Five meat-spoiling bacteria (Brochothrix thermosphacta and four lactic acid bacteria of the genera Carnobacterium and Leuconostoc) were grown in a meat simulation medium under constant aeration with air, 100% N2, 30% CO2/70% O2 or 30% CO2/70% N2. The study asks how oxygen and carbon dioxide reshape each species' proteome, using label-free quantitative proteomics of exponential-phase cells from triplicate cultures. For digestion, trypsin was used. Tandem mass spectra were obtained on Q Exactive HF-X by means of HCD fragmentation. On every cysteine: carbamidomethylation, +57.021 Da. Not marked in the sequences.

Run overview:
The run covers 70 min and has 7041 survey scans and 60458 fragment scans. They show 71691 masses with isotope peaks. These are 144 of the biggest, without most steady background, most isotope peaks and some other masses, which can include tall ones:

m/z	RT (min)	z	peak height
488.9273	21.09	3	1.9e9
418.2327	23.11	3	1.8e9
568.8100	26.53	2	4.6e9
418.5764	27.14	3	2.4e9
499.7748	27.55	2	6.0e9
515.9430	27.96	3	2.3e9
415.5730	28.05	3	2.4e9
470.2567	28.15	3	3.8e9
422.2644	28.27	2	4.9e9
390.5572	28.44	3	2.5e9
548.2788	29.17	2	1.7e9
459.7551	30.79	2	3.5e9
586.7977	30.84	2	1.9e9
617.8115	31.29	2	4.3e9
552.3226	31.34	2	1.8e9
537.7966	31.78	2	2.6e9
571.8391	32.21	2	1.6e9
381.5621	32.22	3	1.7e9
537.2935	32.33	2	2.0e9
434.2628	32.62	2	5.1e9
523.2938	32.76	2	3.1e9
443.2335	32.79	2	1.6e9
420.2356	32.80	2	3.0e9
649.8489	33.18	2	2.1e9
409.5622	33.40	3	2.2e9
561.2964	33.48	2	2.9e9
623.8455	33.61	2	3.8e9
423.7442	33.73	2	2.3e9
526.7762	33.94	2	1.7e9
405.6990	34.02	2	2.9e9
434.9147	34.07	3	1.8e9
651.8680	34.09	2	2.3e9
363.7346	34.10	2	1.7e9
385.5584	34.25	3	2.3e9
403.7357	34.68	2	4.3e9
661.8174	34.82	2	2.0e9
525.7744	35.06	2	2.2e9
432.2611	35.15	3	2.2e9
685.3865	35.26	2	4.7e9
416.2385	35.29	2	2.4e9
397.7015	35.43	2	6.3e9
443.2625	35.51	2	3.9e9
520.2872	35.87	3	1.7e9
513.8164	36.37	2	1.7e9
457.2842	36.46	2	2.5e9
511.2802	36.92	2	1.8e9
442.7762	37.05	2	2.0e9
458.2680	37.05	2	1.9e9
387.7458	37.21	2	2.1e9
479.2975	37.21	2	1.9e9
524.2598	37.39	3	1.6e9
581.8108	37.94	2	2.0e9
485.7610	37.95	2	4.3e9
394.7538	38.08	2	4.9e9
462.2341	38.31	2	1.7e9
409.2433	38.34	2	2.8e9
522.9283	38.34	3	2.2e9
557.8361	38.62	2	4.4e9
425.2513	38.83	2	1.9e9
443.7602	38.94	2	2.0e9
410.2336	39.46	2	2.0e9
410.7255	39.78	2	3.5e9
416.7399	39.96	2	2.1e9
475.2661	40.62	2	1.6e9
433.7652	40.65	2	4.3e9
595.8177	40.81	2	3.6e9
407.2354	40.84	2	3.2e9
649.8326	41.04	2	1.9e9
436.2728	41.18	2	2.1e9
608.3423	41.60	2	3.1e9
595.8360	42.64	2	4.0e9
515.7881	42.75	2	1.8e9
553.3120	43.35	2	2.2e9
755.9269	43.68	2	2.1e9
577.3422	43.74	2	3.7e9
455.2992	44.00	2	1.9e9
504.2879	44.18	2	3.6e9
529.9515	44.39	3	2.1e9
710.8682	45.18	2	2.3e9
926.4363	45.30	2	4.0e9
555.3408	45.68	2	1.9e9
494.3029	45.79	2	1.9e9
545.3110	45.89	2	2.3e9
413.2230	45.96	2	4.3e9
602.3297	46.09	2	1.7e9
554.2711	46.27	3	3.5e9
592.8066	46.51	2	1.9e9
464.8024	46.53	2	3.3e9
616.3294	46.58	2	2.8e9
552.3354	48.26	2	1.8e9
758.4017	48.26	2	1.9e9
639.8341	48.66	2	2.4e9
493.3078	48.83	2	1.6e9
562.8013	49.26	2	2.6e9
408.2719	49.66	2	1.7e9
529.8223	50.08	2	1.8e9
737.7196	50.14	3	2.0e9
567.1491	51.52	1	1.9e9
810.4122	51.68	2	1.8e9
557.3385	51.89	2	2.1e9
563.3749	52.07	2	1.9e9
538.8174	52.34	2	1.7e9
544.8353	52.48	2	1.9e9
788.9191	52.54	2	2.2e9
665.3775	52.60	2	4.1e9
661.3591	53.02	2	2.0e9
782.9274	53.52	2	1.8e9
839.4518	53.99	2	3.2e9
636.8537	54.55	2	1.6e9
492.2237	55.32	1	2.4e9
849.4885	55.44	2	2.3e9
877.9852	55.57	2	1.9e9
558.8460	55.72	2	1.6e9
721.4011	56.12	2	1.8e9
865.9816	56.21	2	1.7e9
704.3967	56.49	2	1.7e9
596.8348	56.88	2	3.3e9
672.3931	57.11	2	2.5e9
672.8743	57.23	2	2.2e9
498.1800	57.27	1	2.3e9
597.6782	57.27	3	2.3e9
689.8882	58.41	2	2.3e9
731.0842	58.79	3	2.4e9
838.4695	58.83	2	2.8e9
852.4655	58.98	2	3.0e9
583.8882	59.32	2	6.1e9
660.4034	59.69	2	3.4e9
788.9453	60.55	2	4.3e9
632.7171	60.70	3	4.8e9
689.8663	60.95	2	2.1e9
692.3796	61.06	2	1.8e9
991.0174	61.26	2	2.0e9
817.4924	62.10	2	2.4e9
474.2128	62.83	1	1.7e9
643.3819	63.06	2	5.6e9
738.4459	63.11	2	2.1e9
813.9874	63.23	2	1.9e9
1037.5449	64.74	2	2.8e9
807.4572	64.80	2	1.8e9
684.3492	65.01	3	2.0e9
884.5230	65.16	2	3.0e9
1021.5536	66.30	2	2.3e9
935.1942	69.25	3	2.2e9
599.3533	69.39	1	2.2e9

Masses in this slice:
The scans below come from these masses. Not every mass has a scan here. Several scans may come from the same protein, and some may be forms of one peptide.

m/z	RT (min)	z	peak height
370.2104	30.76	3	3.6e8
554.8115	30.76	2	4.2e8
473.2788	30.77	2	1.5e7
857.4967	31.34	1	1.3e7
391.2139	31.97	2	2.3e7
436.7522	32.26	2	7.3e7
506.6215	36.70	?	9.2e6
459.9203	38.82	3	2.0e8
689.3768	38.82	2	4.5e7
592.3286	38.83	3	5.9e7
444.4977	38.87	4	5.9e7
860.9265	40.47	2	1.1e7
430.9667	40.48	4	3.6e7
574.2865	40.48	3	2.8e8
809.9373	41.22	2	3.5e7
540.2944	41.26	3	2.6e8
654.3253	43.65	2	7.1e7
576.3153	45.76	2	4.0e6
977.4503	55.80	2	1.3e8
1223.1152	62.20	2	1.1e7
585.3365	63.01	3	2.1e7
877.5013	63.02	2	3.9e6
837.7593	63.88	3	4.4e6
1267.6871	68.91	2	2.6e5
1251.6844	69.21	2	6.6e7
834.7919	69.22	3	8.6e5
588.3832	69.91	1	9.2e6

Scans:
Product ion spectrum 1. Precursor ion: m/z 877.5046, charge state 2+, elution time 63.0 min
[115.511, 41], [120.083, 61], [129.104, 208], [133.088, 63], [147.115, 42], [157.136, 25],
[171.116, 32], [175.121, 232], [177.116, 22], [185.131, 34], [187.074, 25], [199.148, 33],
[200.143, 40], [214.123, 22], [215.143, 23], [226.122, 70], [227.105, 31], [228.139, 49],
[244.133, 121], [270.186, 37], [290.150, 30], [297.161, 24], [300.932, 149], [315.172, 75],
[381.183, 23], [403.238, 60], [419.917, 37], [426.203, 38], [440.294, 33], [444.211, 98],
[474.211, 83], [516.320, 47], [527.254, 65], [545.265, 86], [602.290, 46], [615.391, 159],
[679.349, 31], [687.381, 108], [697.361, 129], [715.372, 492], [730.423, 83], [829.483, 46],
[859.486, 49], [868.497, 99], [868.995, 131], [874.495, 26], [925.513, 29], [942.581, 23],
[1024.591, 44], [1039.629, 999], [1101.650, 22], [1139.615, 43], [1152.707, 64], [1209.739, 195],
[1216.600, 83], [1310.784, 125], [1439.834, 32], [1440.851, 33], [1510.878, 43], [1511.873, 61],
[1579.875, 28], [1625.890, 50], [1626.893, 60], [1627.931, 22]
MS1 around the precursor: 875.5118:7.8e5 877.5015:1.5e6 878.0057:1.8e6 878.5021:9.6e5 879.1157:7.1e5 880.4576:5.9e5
Peaks accounted for: 1039.63 = y9; 715.37 = b7; 175.12 = y1; 1209.74 = y11; 615.39 = y5; 869.00 = p-NH3++; 697.36 = b7-H2O; 1310.78 = y12; 244.13 = b2; 687.38 = a7; 868.50 = p-H2O++; 444.21 = b4; 545.27 = b5; 730.42 = y6; 315.17 = b3; 226.12 = b2-H2O; 527.25 = b5-H2O; 1152.71 = y10; 1511.87 = y14 13C; 403.24 = y3; 1626.89 = y15 13C; 1625.89 = y15; 516.32 = y4; 602.29 = b6; 829.48 = y7; 1024.59 = b10; 1139.62 = b11; 1510.88 = y14; 426.20 = b4-H2O; 171.12 = int GL; 1439.83 = y13; 227.11 = b2-NH3; 290.15 = y2; 925.51 = b9; 1579.88 = b15; 187.07 = int DA; 297.16 = b3-H2O; 942.58 = y8
Rank 1: KDAETGLPLVDVILDR
Confidence: 0.99
Source protein: 6-phosphogluconate dehydrogenase, decarboxylating (gndA, A0A1D2LDY5)

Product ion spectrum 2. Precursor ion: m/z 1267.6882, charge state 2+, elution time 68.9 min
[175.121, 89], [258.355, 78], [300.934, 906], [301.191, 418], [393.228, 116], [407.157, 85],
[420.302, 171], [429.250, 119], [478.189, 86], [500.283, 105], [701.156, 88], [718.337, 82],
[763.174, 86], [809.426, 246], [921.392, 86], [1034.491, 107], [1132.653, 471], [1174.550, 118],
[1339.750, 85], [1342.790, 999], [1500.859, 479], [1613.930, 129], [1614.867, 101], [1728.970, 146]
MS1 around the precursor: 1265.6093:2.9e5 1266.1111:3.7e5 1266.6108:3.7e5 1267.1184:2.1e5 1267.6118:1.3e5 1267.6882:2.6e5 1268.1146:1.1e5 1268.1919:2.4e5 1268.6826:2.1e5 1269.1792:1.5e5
Peaks accounted for: 1342.79 = y12; 1500.86 = y14; 1132.65 = y10; 809.43 = y7; 1728.97 = y16; 1613.93 = y15; 1174.55 = b11-H2O; 393.23 = y3; 1034.49 = b9; 175.12 = y1; 921.39 = b8; 407.16 = b3
Rank 1: W(diox)TSQSALDLGTPLPLITESVFAR
Confidence: 0.35
Not ruled out: other [0.65]
Source protein: 6-phosphogluconate dehydrogenase, decarboxylating (gndA, A0A1D2LDY5), if the peptide is right

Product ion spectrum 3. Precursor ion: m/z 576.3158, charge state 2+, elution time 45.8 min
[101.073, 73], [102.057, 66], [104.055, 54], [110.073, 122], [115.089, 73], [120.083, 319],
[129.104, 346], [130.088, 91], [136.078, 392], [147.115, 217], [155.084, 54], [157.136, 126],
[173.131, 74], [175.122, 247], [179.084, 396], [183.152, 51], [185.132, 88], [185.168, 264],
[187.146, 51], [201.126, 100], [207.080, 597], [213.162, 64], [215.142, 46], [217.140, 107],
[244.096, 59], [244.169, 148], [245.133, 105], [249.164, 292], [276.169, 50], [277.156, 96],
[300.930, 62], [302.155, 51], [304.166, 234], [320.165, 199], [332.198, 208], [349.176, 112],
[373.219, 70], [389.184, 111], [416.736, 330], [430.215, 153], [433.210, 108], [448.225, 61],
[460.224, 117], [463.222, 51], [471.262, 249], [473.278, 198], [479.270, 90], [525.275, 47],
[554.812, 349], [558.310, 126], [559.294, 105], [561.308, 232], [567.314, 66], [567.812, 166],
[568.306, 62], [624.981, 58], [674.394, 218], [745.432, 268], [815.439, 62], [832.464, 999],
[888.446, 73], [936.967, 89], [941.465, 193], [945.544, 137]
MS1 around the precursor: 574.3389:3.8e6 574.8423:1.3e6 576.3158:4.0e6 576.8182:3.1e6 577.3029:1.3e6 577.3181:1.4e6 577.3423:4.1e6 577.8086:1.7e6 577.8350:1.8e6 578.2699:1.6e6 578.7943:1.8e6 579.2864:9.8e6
Peaks accounted for: 832.46 = y7; 207.08 = b1; 179.08 = a1; 136.08 = Imm-Y; 416.74 = y7++; 745.43 = y6; 175.12 = y1; 304.17 = y2; 561.31 = y4; 674.39 = y5; 320.17 = b2; 473.28 = y8++; 945.54 = y8; 157.14 = int AL-CO; 460.22 = b4-H2O; 389.18 = b3-H2O; 433.21 = y3; 201.13 = int IS; 185.13 = int AL; 173.13 = int IS-CO; 373.22 = y6++; 567.31 = p-H2O++; 102.06 = Imm-E; 815.44 = y7-NH3; 302.16 = b2-H2O
Rank 1: (carb)-YISALKEER
Confidence: 0.85
Not ruled out: other [0.15]
Source protein: 6-phosphogluconate dehydrogenase, decarboxylating (gndA, A0A1D2LDY5)

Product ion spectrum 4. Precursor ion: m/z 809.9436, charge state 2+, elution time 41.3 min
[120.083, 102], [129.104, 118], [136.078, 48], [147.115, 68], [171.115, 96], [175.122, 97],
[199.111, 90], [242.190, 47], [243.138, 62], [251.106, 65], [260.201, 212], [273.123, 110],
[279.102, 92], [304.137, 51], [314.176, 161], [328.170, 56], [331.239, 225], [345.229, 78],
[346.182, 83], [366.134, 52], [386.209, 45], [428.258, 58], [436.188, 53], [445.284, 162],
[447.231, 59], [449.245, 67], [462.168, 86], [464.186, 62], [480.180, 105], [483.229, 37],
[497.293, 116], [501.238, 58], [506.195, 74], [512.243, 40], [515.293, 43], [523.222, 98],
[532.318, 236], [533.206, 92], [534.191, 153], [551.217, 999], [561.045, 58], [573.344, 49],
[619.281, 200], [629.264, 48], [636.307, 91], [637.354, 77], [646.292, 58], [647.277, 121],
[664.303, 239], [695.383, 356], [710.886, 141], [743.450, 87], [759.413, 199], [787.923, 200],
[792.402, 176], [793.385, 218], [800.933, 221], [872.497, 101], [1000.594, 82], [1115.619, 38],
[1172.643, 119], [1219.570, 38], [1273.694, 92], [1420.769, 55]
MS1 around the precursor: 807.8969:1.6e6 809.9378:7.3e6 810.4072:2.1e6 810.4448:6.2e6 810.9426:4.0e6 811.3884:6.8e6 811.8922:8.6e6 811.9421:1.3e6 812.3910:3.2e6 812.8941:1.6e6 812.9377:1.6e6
Peaks accounted for: 800.93 = p-H2O++; 619.28 = b6; 759.41 = y14++; 710.89 = y13++; 1172.64 = y11; 120.08 = Imm-F; 872.50 = y8; 175.12 = y1; 171.12 = a2; 1273.69 = y12; 199.11 = b2; 743.45 = y7; 346.18 = b3; 1000.59 = y9; 345.23 = y3; 637.35 = y12++; 447.23 = b4; 428.26 = int KEAV; 328.17 = b3-H2O; 1420.77 = y13; 573.34 = y5; 1115.62 = y10
Rank 1: TPFTGDKEAVVEAVR
Confidence: 0.90
Source protein: 6-phosphogluconate dehydrogenase, decarboxylating (gndA, A0A1D2LDY5)

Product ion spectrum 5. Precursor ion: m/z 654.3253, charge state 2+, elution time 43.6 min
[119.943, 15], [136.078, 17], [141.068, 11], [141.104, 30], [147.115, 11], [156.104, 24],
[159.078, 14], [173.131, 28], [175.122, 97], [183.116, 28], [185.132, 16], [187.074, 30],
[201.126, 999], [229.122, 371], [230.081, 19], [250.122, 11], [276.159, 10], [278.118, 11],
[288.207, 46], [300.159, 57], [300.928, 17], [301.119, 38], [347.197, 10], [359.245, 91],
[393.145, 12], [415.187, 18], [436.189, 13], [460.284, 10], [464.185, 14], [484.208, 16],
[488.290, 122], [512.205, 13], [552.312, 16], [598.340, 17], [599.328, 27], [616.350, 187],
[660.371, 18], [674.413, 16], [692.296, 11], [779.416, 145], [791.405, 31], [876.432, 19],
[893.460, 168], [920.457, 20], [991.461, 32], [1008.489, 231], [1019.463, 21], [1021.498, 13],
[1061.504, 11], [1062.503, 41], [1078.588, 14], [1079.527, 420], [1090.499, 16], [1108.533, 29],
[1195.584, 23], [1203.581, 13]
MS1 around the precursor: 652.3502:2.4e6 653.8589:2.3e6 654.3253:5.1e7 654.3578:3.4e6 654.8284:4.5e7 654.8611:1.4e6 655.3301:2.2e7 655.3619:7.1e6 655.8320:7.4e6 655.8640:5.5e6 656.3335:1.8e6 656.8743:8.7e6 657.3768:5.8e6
Peaks accounted for: 201.13 = a2; 1079.53 = y9; 229.12 = b2; 1008.49 = y8; 616.35 = y5; 893.46 = y7; 779.42 = y6; 488.29 = y4; 175.12 = y1; 359.25 = y3; 300.16 = b3; 288.21 = y2; 1062.50 = y9-NH3; 301.12 = int ADN; 991.46 = y8-NH3; 187.07 = int AD; 599.33 = y5-NH3; 876.43 = y7-NH3; 230.08 = int DN; 415.19 = b4; 136.08 = Imm-Y; 598.34 = y5-H2O; 185.13 = int IA; 159.08 = int AD-CO; 464.19 = int ADNY; 512.21 = b5-NH3; 393.15 = int DNY; 692.30 = b6; 250.12 = int NY-CO; 278.12 = int NY
Rank 1: DIADNYQEALR
Confidence: 0.99
Source protein: 6-phosphogluconate dehydrogenase, decarboxylating (gndA, A0A1D2LDY5)
Likely also present: LSSTEMAELAEK (2+), giving 147.12 = y1; 276.16 = y2; 347.20 = y3; 460.28 = y4; 791.41 = y7; 920.46 = y8; 1021.50 = y9; 1108.53 = y10

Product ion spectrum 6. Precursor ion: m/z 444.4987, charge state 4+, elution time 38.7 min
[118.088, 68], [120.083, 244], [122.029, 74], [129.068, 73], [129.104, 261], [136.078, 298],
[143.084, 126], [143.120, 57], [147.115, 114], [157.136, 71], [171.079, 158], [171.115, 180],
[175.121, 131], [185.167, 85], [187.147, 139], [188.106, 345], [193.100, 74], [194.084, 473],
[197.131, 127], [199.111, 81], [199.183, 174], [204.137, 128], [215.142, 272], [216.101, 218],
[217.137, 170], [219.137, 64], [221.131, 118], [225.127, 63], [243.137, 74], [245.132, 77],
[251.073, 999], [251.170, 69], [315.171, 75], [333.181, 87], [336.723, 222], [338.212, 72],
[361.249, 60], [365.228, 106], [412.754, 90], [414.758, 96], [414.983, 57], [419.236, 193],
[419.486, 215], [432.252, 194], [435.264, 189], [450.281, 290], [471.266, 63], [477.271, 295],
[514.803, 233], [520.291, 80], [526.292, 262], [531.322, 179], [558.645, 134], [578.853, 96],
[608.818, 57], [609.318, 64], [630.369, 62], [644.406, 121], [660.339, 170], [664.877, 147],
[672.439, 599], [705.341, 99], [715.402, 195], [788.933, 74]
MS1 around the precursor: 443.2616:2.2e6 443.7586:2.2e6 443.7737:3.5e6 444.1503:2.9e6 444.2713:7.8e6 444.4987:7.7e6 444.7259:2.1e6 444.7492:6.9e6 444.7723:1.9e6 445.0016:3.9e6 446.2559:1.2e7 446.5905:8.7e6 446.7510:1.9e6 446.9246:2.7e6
Relative to scan 4, the neutral mass is about 156.09 Da heavier. Shared peaks include that scan's b2 and y1. Shifted by that mass, divided by the ion's charge: scan 4's y12++ to 715.40 (y13++ here), y13++ to 788.93 (y14++ here).
Peaks accounted for: 477.27 = y13+++; 450.28 = y8++; 526.29 = y14+++; 120.08 = Imm-F; 514.80 = y9++; 419.49 = y15++++ 13C; 715.40 = y13++; 419.24 = y15++++; 171.12 = a2; 664.88 = y12++; 558.65 = y15+++; 175.12 = y1; 365.23 = y6++; 414.76 = y7++; 578.85 = y10++; 199.11 = b2; 788.93 = y14++; 251.17 = y4++
Rank 1: TPFTGDKEAVVEAVRR
Confidence: 0.99
Source protein: 6-phosphogluconate dehydrogenase, decarboxylating (gndA, A0A1D2LDY5)

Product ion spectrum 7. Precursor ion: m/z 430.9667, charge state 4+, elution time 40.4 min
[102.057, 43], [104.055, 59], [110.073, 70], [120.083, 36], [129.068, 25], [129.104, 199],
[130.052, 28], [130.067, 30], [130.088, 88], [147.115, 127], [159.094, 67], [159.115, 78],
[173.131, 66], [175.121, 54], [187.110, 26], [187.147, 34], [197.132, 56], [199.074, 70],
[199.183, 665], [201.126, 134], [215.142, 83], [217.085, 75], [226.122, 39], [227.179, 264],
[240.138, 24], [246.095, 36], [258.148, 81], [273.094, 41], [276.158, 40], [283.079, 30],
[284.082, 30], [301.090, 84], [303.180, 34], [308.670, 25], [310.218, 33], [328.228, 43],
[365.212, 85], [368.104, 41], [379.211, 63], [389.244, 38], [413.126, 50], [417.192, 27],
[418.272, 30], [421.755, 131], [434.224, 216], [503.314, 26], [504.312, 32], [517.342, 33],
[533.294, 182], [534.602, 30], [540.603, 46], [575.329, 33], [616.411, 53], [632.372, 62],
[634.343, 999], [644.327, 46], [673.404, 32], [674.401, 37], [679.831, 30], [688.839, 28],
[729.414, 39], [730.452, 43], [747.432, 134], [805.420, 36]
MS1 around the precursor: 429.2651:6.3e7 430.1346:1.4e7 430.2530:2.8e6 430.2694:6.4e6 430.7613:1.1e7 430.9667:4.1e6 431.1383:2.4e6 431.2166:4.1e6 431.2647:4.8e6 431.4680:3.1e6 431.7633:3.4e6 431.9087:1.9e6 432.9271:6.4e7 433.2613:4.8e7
Peaks accounted for: 129.10 = y1-H2O; 147.12 = y1; 130.09 = y1-NH3; 258.15 = y2-H2O; 217.09 = b2; 110.07 = Imm-H; 199.07 = b2-H2O; 159.09 = Imm-W; 540.60 = y13+++; 102.06 = Imm-E; 276.16 = y2; 389.24 = y3; 805.42 = y6; 120.08 = Imm-F; 575.33 = y4; 679.83 = y11-H2O++; 688.84 = y11++
Rank 1: TDKEGTFHTEWLEK
Confidence: 0.99
Source protein: 6-phosphogluconate dehydrogenase, decarboxylating (gndA, A0A1D2LDY5)

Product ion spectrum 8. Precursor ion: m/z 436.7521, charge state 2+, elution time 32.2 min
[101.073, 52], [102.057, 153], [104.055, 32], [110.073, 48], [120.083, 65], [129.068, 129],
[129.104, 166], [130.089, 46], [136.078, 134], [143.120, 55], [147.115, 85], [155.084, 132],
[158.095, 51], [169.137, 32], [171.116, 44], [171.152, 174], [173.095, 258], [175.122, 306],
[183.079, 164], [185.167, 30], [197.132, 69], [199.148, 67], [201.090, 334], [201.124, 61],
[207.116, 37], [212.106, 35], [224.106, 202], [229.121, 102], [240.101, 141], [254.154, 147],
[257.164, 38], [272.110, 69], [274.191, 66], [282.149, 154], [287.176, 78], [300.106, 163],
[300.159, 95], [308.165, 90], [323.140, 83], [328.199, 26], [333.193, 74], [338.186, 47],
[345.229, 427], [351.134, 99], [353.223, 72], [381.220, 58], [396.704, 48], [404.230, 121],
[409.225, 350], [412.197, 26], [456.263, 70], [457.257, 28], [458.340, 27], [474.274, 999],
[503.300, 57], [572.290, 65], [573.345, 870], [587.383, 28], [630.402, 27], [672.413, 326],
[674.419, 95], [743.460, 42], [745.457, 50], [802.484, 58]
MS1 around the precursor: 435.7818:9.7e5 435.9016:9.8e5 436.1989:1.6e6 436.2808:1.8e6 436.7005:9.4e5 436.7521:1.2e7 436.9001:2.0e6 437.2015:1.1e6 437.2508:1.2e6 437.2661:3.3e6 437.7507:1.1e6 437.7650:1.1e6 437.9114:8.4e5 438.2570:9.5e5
Compared with scan 4, this peptide measures about 746.38 Da lighter. The peaks in common include scan 4's y1, y3 and y5.
Peaks accounted for: 474.27 = y4; 573.35 = y5; 345.23 = y3; 201.09 = b2; 672.41 = y6; 175.12 = y1; 173.10 = a2; 171.15 = int VV-CO; 183.08 = b2-H2O; 282.15 = b3-H2O; 102.06 = a1; 229.12 = int VE; 300.16 = b3; 287.18 = y5++; 456.26 = y4-H2O; 199.15 = int VV; 274.19 = y2; 201.12 = int VE-CO; 381.22 = b4-H2O; 143.12 = int AV-CO; 158.10 = y1-NH3; 171.12 = int AV; 257.16 = y2-NH3; 328.20 = y3-NH3
Rank 1: EAVVEAVR
Confidence: 0.99
Source protein: 6-phosphogluconate dehydrogenase, decarboxylating (gndA, A0A1D2LDY5)

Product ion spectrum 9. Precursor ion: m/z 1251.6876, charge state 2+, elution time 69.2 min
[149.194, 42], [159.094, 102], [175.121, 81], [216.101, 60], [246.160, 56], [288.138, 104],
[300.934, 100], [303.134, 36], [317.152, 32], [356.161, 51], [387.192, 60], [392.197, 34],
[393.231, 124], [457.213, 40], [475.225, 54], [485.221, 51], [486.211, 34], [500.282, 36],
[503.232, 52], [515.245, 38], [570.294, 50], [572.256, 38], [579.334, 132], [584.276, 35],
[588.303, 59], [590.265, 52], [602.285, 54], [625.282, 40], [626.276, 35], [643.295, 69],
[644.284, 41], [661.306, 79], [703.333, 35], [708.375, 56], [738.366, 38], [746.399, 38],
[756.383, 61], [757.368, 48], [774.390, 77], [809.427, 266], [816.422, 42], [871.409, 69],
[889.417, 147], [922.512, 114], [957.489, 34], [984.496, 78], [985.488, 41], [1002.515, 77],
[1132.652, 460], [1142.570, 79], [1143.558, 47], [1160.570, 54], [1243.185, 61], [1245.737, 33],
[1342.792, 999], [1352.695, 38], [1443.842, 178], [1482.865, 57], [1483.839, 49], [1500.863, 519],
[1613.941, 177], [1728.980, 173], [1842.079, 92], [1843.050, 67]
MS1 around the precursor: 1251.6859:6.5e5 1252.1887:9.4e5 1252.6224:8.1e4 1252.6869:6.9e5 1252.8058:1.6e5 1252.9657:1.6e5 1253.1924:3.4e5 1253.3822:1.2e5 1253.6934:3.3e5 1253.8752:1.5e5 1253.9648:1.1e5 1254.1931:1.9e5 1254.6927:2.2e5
Peaks accounted for: 1342.79 = y12; 1500.86 = y14; 1132.65 = y10; 809.43 = y7; 1443.84 = y13; 1613.94 = y15; 1728.98 = y16; 889.42 = b8; 579.33 = y5; 393.23 = y3; 922.51 = y8; 288.14 = b2; 159.09 = Imm-W; 1842.08 = y17; 175.12 = y1; 661.31 = b6; 1142.57 = b11-H2O; 984.50 = b9-H2O; 774.39 = b7; 871.41 = b8-H2O; 643.30 = b6-H2O; 756.38 = b7-H2O; 216.10 = int SQ; 387.19 = int SALD; 1482.87 = y14-H2O; 708.38 = y6; 246.16 = y2; 1160.57 = b11; 590.27 = b5; 503.23 = b4; 485.22 = b4-H2O; 1483.84 = y14-NH3; 757.37 = b7-NH3; 1143.56 = b11-NH3; 572.26 = b5-H2O; 1352.70 = b13-H2O; 746.40 = a7; 303.13 = int SQS; 1245.74 = y11; 317.15 = int TSQ
Rank 1: WTSQSALDLGTPLPLITESVFAR
Confidence: 0.99
Source protein: 6-phosphogluconate dehydrogenase, decarboxylating (gndA, A0A1D2LDY5)

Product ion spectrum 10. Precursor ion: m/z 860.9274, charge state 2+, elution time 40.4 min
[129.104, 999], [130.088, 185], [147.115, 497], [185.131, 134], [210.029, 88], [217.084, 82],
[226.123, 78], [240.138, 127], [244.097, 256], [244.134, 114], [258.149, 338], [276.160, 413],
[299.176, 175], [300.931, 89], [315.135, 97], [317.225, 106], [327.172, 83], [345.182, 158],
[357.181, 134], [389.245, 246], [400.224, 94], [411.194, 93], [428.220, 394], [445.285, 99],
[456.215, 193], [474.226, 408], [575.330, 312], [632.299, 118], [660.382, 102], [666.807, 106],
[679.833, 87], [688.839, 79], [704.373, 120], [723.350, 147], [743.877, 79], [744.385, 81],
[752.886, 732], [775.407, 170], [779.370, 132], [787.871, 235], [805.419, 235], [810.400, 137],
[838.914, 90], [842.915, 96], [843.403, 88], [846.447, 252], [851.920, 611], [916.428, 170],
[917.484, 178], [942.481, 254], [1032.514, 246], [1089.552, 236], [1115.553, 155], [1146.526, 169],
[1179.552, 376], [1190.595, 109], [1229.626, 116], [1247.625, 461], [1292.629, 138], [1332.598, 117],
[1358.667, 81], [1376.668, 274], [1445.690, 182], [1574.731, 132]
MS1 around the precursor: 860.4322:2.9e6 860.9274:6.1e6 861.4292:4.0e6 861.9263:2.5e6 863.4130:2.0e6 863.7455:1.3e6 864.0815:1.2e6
Same neutral mass as scan 7, in a different charge state and at about the same time. The peaks in common include scan 7's b2, y1, y2, y3, y4, y6 and y11++.
Peaks accounted for: 129.10 = y1-H2O; 752.89 = y12++; 851.92 = p-H2O++; 147.12 = y1; 1247.63 = y10; 276.16 = y2; 474.23 = b4; 258.15 = y2-H2O; 575.33 = y4; 1376.67 = y11; 942.48 = y7; 389.25 = y3; 1089.55 = y8; 787.87 = b13++; 805.42 = y6; 456.22 = b4-H2O; 130.09 = y1-NH3; 1445.69 = b12; 916.43 = b8; 1146.53 = b10; 345.18 = b3; 723.35 = b12++; 810.40 = y13++; 779.37 = b7; 1574.73 = b13; 704.37 = y5; 632.30 = b6; 1332.60 = b11; 244.13 = int DK; 1190.60 = y9; 666.81 = b11++; 679.83 = y11-H2O++; 327.17 = b3-H2O; 217.08 = b2; 1358.67 = y11-H2O; 744.39 = y12-H2O++ 13C; 743.88 = y12-H2O++; 688.84 = y11++
Rank 1: TDKEGTFHTEWLEK
Confidence: 0.99
Source protein: 6-phosphogluconate dehydrogenase, decarboxylating (gndA, A0A1D2LDY5)

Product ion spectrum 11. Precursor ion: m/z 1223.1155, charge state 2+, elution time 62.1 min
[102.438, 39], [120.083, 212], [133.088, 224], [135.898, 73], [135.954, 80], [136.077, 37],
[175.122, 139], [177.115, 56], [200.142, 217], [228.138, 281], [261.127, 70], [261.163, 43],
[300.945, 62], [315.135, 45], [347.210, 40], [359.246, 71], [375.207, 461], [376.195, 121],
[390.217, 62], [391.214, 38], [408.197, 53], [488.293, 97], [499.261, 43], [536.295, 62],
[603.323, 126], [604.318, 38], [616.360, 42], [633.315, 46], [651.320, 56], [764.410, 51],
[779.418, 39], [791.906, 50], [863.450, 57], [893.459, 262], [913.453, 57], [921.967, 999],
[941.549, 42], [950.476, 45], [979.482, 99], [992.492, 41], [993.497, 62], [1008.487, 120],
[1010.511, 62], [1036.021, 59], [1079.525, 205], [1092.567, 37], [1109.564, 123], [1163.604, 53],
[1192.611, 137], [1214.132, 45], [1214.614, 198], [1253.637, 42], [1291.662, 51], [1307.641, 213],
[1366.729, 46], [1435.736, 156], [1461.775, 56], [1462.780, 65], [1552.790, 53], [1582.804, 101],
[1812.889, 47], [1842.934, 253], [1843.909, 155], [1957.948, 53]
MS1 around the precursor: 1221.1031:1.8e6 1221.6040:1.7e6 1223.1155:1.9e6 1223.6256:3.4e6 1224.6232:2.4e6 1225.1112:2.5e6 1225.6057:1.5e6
Relative to scan 5, this peptide measures about 1137.58 Da heavier. The peaks in common include that scan's y1, y3, y6, y7, y8 and y9. Shifted by that mass: scan 5's b2 to 1366.73 (b11 here), b4 to 1552.79 (b13 here).
Peaks accounted for: 921.97 = y15++; 375.21 = b3; 228.14 = b2; 893.46 = y7; 1842.93 = y15; 200.14 = a2; 1307.64 = y11; 120.08 = Imm-F; 1079.53 = y9; 1214.61 = p-NH3++; 1435.74 = y12; 175.12 = y1; 1192.61 = y10; 603.32 = b5; 1109.56 = y18++; 376.20 = int FLD; 1008.49 = y8; 1582.80 = y13; 979.48 = b16++; 488.29 = b4; 359.25 = y3; 261.13 = int PY; 1010.51 = b8; 536.30 = int PYFK; 1036.02 = y17++; 863.45 = b7; 913.45 = y15-NH3++; 651.32 = int PYFKD; 1552.79 = b13; 1957.95 = b16; 408.20 = int PYF; 764.41 = int PYFKDI; 791.91 = y13++; 1366.73 = b11; 261.16 = int LF; 1253.64 = b10; 992.49 = b8-H2O; 347.21 = a3; 779.42 = y6; 136.08 = Imm-Y
Rank 1: NLFLDPYFKDIADNYQEALR
Confidence: 0.90
Source protein: 6-phosphogluconate dehydrogenase, decarboxylating (gndA, A0A1D2LDY5)

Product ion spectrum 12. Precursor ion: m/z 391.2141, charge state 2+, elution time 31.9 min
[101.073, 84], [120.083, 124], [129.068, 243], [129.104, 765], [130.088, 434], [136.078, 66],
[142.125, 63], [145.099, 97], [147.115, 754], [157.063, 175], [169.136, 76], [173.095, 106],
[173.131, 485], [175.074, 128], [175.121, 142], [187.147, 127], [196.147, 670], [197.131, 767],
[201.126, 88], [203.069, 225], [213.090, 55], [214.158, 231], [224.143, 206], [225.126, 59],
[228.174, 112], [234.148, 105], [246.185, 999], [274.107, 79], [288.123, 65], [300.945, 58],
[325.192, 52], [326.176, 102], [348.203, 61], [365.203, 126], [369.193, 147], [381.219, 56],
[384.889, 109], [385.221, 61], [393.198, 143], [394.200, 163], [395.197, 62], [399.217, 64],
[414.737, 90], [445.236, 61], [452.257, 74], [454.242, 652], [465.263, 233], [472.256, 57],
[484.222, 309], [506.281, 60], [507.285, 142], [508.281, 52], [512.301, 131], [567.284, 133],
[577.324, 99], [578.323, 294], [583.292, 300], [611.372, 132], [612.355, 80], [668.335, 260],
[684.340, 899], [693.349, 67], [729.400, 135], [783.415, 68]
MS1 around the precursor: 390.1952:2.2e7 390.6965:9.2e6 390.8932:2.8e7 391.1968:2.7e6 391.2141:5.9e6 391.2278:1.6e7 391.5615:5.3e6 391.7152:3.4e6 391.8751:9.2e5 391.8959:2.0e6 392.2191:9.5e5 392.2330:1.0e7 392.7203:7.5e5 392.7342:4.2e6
Peaks accounted for: 197.13 = b2-H2O; 129.10 = y1-H2O; 147.12 = y1; 130.09 = y1-NH3; 668.34 = y6; 567.28 = y5; 187.15 = a2; 120.08 = Imm-F; 234.15 = y2; 452.26 = y4; 288.12 = int TDA; 381.22 = y3
Rank 1: ITDAFSK
Confidence: 0.99
Source protein: 6-phosphogluconate dehydrogenase, decarboxylating (gndA, A0A1D2LDY5)

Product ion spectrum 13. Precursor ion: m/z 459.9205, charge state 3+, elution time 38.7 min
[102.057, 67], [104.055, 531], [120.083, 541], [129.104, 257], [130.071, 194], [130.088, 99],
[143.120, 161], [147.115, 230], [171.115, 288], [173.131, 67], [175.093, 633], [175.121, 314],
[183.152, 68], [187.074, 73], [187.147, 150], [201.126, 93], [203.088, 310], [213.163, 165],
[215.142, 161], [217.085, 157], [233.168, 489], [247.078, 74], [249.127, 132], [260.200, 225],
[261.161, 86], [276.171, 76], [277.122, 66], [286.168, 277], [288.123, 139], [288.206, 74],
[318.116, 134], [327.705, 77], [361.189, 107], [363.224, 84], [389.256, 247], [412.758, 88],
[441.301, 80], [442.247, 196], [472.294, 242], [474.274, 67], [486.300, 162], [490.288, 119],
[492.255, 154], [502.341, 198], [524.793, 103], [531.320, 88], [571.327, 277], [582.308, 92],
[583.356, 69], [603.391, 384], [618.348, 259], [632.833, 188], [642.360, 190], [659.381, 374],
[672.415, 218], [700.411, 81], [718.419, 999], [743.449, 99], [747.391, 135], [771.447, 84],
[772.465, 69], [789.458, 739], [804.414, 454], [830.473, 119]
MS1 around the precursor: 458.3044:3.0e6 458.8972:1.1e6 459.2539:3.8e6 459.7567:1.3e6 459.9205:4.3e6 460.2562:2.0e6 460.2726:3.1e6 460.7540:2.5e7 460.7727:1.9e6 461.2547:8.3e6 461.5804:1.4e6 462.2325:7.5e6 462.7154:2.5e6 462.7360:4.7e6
Peaks accounted for: 120.08 = Imm-F; 129.10 = y1-H2O; 147.12 = y1; 260.20 = y2; 632.83 = y11++; 486.30 = y4; 215.14 = b2; 187.15 = a2; 830.47 = y7; 524.79 = y9++; 130.09 = y1-NH3; 582.31 = y10++; 102.06 = Imm-E
Rank 1: ITDAFSKEPELK
Confidence: 0.99
Source protein: 6-phosphogluconate dehydrogenase, decarboxylating (gndA, A0A1D2LDY5)
Likely also present: IGEGAAMLR (2+), giving 171.12 = b2; 175.12 = y1; 288.21 = y2; 490.29 = y4; 618.35 = y6; 747.39 = y7; 804.41 = y8

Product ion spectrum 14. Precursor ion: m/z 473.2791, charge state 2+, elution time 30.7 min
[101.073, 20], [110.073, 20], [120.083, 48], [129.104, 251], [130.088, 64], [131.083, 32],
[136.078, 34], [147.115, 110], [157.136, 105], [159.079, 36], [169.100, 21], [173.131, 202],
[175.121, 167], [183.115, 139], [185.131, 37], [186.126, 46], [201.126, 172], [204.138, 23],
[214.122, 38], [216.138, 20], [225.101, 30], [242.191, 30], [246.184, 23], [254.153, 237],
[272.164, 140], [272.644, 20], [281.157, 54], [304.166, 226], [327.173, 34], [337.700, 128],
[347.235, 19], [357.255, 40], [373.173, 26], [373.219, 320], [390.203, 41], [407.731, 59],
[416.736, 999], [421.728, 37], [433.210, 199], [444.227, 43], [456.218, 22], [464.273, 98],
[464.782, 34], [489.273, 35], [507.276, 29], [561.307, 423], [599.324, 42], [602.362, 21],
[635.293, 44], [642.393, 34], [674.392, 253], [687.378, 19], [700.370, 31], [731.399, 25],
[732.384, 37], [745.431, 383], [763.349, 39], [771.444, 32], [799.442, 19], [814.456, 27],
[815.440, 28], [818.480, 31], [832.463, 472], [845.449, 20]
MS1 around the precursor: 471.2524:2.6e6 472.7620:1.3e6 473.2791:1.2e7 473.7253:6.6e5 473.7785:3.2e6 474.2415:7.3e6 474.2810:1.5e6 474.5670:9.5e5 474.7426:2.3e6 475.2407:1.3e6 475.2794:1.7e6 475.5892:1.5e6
Relative to scan 3, this peptide measures about 206.07 Da lighter. Recurring here: scan 3's y2, y3, y4, y5, y6, y6++, y7 and y7++.
Peaks accounted for: 416.74 = y7++; 832.46 = y7; 561.31 = y4; 745.43 = y6; 373.22 = y6++; 674.39 = y5; 254.15 = b3-H2O; 304.17 = y2; 173.13 = a2; 433.21 = y3; 201.13 = b2; 175.12 = y1; 272.16 = b3; 183.12 = b2-H2O; 337.70 = y5++; 157.14 = int AL-CO; 464.27 = p-H2O++; 407.73 = y7-H2O++; 281.16 = y4++; 185.13 = int AL; 159.08 = int SA; 642.39 = b6; 131.08 = int SA-CO; 242.19 = int LK; 815.44 = y7-NH3; 814.46 = y7-H2O; 272.64 = y4-NH3++
Rank 1: ISALKEER
Confidence: 0.99
Source protein: 6-phosphogluconate dehydrogenase, decarboxylating (gndA, A0A1D2LDY5)

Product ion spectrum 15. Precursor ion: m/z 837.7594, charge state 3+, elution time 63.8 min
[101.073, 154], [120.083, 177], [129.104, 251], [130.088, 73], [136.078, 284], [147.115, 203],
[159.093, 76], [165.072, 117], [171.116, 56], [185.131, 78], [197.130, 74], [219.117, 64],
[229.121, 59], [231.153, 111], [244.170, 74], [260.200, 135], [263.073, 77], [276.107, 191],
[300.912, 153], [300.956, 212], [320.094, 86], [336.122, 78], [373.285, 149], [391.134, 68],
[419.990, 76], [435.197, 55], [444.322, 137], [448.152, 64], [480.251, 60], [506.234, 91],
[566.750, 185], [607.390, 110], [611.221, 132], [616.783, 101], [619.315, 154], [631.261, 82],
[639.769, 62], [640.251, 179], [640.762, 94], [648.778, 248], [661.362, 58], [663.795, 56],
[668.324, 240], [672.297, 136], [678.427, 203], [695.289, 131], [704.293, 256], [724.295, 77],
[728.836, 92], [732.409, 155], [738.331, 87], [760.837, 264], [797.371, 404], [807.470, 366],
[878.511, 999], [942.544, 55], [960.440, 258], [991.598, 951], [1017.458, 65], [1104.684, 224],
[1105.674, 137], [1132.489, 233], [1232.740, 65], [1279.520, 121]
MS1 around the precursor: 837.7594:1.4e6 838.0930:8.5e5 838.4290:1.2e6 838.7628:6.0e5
Peaks accounted for: 878.51 = y8; 991.60 = y9; 797.37 = b7; 807.47 = y7; 136.08 = Imm-Y; 760.84 = b13++; 960.44 = b8; 704.29 = b12++; 129.10 = y1-H2O; 668.32 = b6; 1132.49 = b10; 1104.68 = y10; 147.12 = y1; 678.43 = y6; 276.11 = int M(ox)Q; 566.75 = b10++; 101.07 = Imm-Q; 373.29 = y3; 444.32 = y4; 260.20 = y2; 695.29 = b12-H2O++; 1279.52 = b11; 607.39 = y5; 320.09 = int GDM(ox); 631.26 = b11-H2O++; 185.13 = int IA; 336.12 = int YGD; 263.07 = int DM(ox); 130.09 = y1-NH3; 391.13 = int DM(ox)Q; 1017.46 = b9; 1232.74 = y11; 219.12 = a2; 448.15 = int GDM(ox)Q; 171.12 = int GI
Rank 1: M(ox)VHNGIEYGDM(ox)QLIAEAYALLK
Confidence: 0.99
Source protein: 6-phosphogluconate dehydrogenase, decarboxylating (gndA, A0A1D2LDY5)

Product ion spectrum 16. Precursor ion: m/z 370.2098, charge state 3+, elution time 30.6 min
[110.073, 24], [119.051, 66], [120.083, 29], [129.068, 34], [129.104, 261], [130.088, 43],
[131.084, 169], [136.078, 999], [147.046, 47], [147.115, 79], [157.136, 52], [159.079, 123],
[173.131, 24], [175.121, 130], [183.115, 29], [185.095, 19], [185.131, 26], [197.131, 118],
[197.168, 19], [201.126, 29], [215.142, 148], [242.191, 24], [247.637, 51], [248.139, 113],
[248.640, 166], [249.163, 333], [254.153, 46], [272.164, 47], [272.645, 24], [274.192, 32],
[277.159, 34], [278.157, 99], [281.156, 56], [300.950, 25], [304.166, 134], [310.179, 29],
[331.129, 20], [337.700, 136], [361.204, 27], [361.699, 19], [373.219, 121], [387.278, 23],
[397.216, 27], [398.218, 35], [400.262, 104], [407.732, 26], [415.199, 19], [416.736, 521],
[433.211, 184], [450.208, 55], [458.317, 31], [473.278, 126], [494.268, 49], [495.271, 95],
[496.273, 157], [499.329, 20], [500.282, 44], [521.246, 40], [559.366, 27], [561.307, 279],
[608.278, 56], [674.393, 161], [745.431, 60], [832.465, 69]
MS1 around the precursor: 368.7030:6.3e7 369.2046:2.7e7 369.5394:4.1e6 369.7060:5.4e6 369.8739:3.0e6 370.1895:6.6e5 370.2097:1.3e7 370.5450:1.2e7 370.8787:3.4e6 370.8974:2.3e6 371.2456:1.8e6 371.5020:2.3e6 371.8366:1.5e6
Compared with scan 3, this peptide measures about 43.01 Da lighter. The peaks in common include that scan's y3, y4, y5, y6, y6++, y7, y7++ and y8++. Moved by the same mass: that scan's b2 to 277.16.
Peaks accounted for: 136.08 = Imm-Y; 416.74 = y7++; 249.16 = a2; 561.31 = y4; 433.21 = y3; 131.08 = int SA-CO; 674.39 = y5; 337.70 = y5++; 304.17 = y2; 175.12 = y1; 473.28 = y8++; 159.08 = int SA; 373.22 = y6++; 400.26 = int SALK; 278.16 = y7+++; 832.47 = y7; 745.43 = y6; 281.16 = y4++; 157.14 = int AL-CO; 272.16 = int ISA; 254.15 = int ISA-H2O; 500.28 = int LKEE; 277.16 = b2; 183.12 = int IS-H2O; 201.13 = int IS; 185.13 = int AL; 407.73 = y7-H2O++; 242.19 = int LK; 173.13 = int IS-CO; 272.65 = y4-NH3++; 415.20 = y3-H2O
Rank 1: YISALKEER
Confidence: 0.99
Source protein: 6-phosphogluconate dehydrogenase, decarboxylating (gndA, A0A1D2LDY5)

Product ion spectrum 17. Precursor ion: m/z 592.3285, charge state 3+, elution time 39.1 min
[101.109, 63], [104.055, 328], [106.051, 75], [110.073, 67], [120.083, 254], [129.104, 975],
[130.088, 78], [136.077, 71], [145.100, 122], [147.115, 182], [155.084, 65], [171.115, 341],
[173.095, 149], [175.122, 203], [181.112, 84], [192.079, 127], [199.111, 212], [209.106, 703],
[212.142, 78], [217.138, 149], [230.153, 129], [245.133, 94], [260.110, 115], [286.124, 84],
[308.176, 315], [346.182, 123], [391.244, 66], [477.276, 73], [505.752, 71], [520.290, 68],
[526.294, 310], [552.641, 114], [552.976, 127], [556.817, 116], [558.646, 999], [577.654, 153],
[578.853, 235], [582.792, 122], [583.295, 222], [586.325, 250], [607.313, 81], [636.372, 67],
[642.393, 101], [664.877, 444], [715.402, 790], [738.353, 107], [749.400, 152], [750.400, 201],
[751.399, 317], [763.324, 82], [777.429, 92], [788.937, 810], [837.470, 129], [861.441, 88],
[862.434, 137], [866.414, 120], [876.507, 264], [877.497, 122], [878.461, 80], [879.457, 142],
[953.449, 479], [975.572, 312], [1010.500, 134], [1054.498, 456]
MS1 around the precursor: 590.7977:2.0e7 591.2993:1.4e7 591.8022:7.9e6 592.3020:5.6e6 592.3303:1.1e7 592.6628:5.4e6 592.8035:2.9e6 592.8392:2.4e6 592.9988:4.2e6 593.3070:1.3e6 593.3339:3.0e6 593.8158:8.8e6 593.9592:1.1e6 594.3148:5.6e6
Same neutral mass as scan 6, in a different charge state and at about the same time. Shared peaks include scan 6's b2, y1, y10++, y12++, y13++, y14++, y14+++ and y15+++.
Peaks accounted for: 558.65 = y15+++; 788.94 = y14++; 715.40 = y13++; 664.88 = y12++; 171.12 = a2; 526.29 = y14+++; 120.08 = Imm-F; 586.33 = p-H2O+++; 578.85 = y10++; 199.11 = b2; 175.12 = y1; 837.47 = y15++; 346.18 = b3; 636.37 = y11++; 101.11 = Imm-K
Rank 1: TPFTGDKEAVVEAVRR
Confidence: 0.90
Source protein: 6-phosphogluconate dehydrogenase, decarboxylating (gndA, A0A1D2LDY5)
Likely also present: KTSGAMMMLGR (2+), giving 230.15 = b2; 607.31 = y5; 738.35 = y6; 866.41 = y8; 953.45 = y9; 1054.50 = y10

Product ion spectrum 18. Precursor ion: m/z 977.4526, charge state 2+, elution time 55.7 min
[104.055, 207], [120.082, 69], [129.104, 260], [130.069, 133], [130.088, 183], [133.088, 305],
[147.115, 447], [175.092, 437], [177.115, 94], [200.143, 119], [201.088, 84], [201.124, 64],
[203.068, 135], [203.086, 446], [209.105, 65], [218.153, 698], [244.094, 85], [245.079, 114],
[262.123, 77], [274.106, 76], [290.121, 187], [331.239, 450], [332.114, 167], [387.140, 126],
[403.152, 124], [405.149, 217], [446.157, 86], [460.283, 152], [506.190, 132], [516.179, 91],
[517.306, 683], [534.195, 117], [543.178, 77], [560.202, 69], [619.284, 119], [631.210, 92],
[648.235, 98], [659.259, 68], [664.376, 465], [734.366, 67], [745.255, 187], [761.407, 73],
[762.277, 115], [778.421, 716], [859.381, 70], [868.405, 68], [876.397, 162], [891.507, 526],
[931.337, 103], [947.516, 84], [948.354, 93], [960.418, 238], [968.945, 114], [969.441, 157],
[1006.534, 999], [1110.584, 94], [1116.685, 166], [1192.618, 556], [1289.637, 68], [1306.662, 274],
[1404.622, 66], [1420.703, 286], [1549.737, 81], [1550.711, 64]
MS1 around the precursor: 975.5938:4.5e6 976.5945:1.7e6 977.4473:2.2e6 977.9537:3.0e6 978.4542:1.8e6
Peaks accounted for: 1006.53 = y9; 778.42 = y7; 218.15 = y2; 517.31 = y5; 1192.62 = y10; 891.51 = y8; 664.38 = y6; 331.24 = y3; 147.12 = y1; 203.09 = b2; 175.09 = a2; 1420.70 = y12; 1306.66 = y11; 129.10 = y1-H2O; 405.15 = b4; 104.06 = Imm-M; 745.26 = b7-NH3; 290.12 = b3; 130.09 = y1-NH3; 332.11 = int SDE; 969.44 = p-NH3++ 13C; 460.28 = y4; 203.07 = int SD; 387.14 = b4-H2O; 403.15 = int ASDE; 200.14 = y2-H2O; 534.20 = b5; 762.28 = b7; 245.08 = int DE; 968.95 = p-NH3++; 931.34 = b8-NH3; 648.24 = b6; 631.21 = b6-NH3; 516.18 = b5-H2O; 446.16 = int SDEN; 244.09 = int EN; 1549.74 = y13; 262.12 = a3; 274.11 = int ASD; 120.08 = Imm-F; 1289.64 = y11-NH3; 201.12 = y2-NH3
Rank 1: MASDENNWDLNFGEIAK
Confidence: 0.99
Source protein: 6-phosphogluconate dehydrogenase, decarboxylating (gndA, A0A1D2LDY5)

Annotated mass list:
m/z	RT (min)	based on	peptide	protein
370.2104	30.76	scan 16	YISALKEER	gndA
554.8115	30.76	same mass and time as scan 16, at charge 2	YISALKEER	gndA
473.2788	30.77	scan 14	ISALKEER	gndA
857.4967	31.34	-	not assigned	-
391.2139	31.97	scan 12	ITDAFSK	gndA
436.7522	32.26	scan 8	EAVVEAVR	gndA
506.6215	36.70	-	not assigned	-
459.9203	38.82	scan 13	ITDAFSKEPELK	gndA
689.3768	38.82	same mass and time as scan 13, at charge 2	ITDAFSKEPELK	gndA
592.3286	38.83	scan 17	TPFTGDKEAVVEAVRR	gndA
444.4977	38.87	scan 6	TPFTGDKEAVVEAVRR	gndA
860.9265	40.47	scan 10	TDKEGTFHTEWLEK	gndA
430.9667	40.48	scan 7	TDKEGTFHTEWLEK	gndA
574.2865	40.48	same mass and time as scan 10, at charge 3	TDKEGTFHTEWLEK	gndA
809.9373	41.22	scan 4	TPFTGDKEAVVEAVR	gndA
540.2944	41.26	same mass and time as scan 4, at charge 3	TPFTGDKEAVVEAVR	gndA
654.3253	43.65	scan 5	DIADNYQEALR	gndA
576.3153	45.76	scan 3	(carb)-YISALKEER	gndA
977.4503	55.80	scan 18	MASDENNWDLNFGEIAK	gndA
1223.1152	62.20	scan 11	NLFLDPYFKDIADNYQEALR	gndA
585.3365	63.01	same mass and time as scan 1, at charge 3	KDAETGLPLVDVILDR	gndA
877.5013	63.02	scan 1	KDAETGLPLVDVILDR	gndA
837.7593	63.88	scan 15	M(ox)VHNGIEYGDM(ox)QLIAEAYALLK	gndA
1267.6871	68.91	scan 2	W(diox)TSQSALDLGTPLPLITESVFAR (only a guess)	gndA, if the peptide is right
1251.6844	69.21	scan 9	WTSQSALDLGTPLPLITESVFAR	gndA
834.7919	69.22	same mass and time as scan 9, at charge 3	WTSQSALDLGTPLPLITESVFAR	gndA
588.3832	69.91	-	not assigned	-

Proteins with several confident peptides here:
- Scans 1, 3, 4, 5, 6, 7, 8, 9, 10, 11, 12, 13, 14, 15, 16, 17 and 18: 14 peptides of 6-phosphogluconate dehydrogenase, decarboxylating (gndA, A0A1D2LDY5). These scans cover residues 184-205, 242-257, 266-297, 310-325, 344-360, 376-407 and 458-471 of its 471 residues. Scan 2 may belong here too.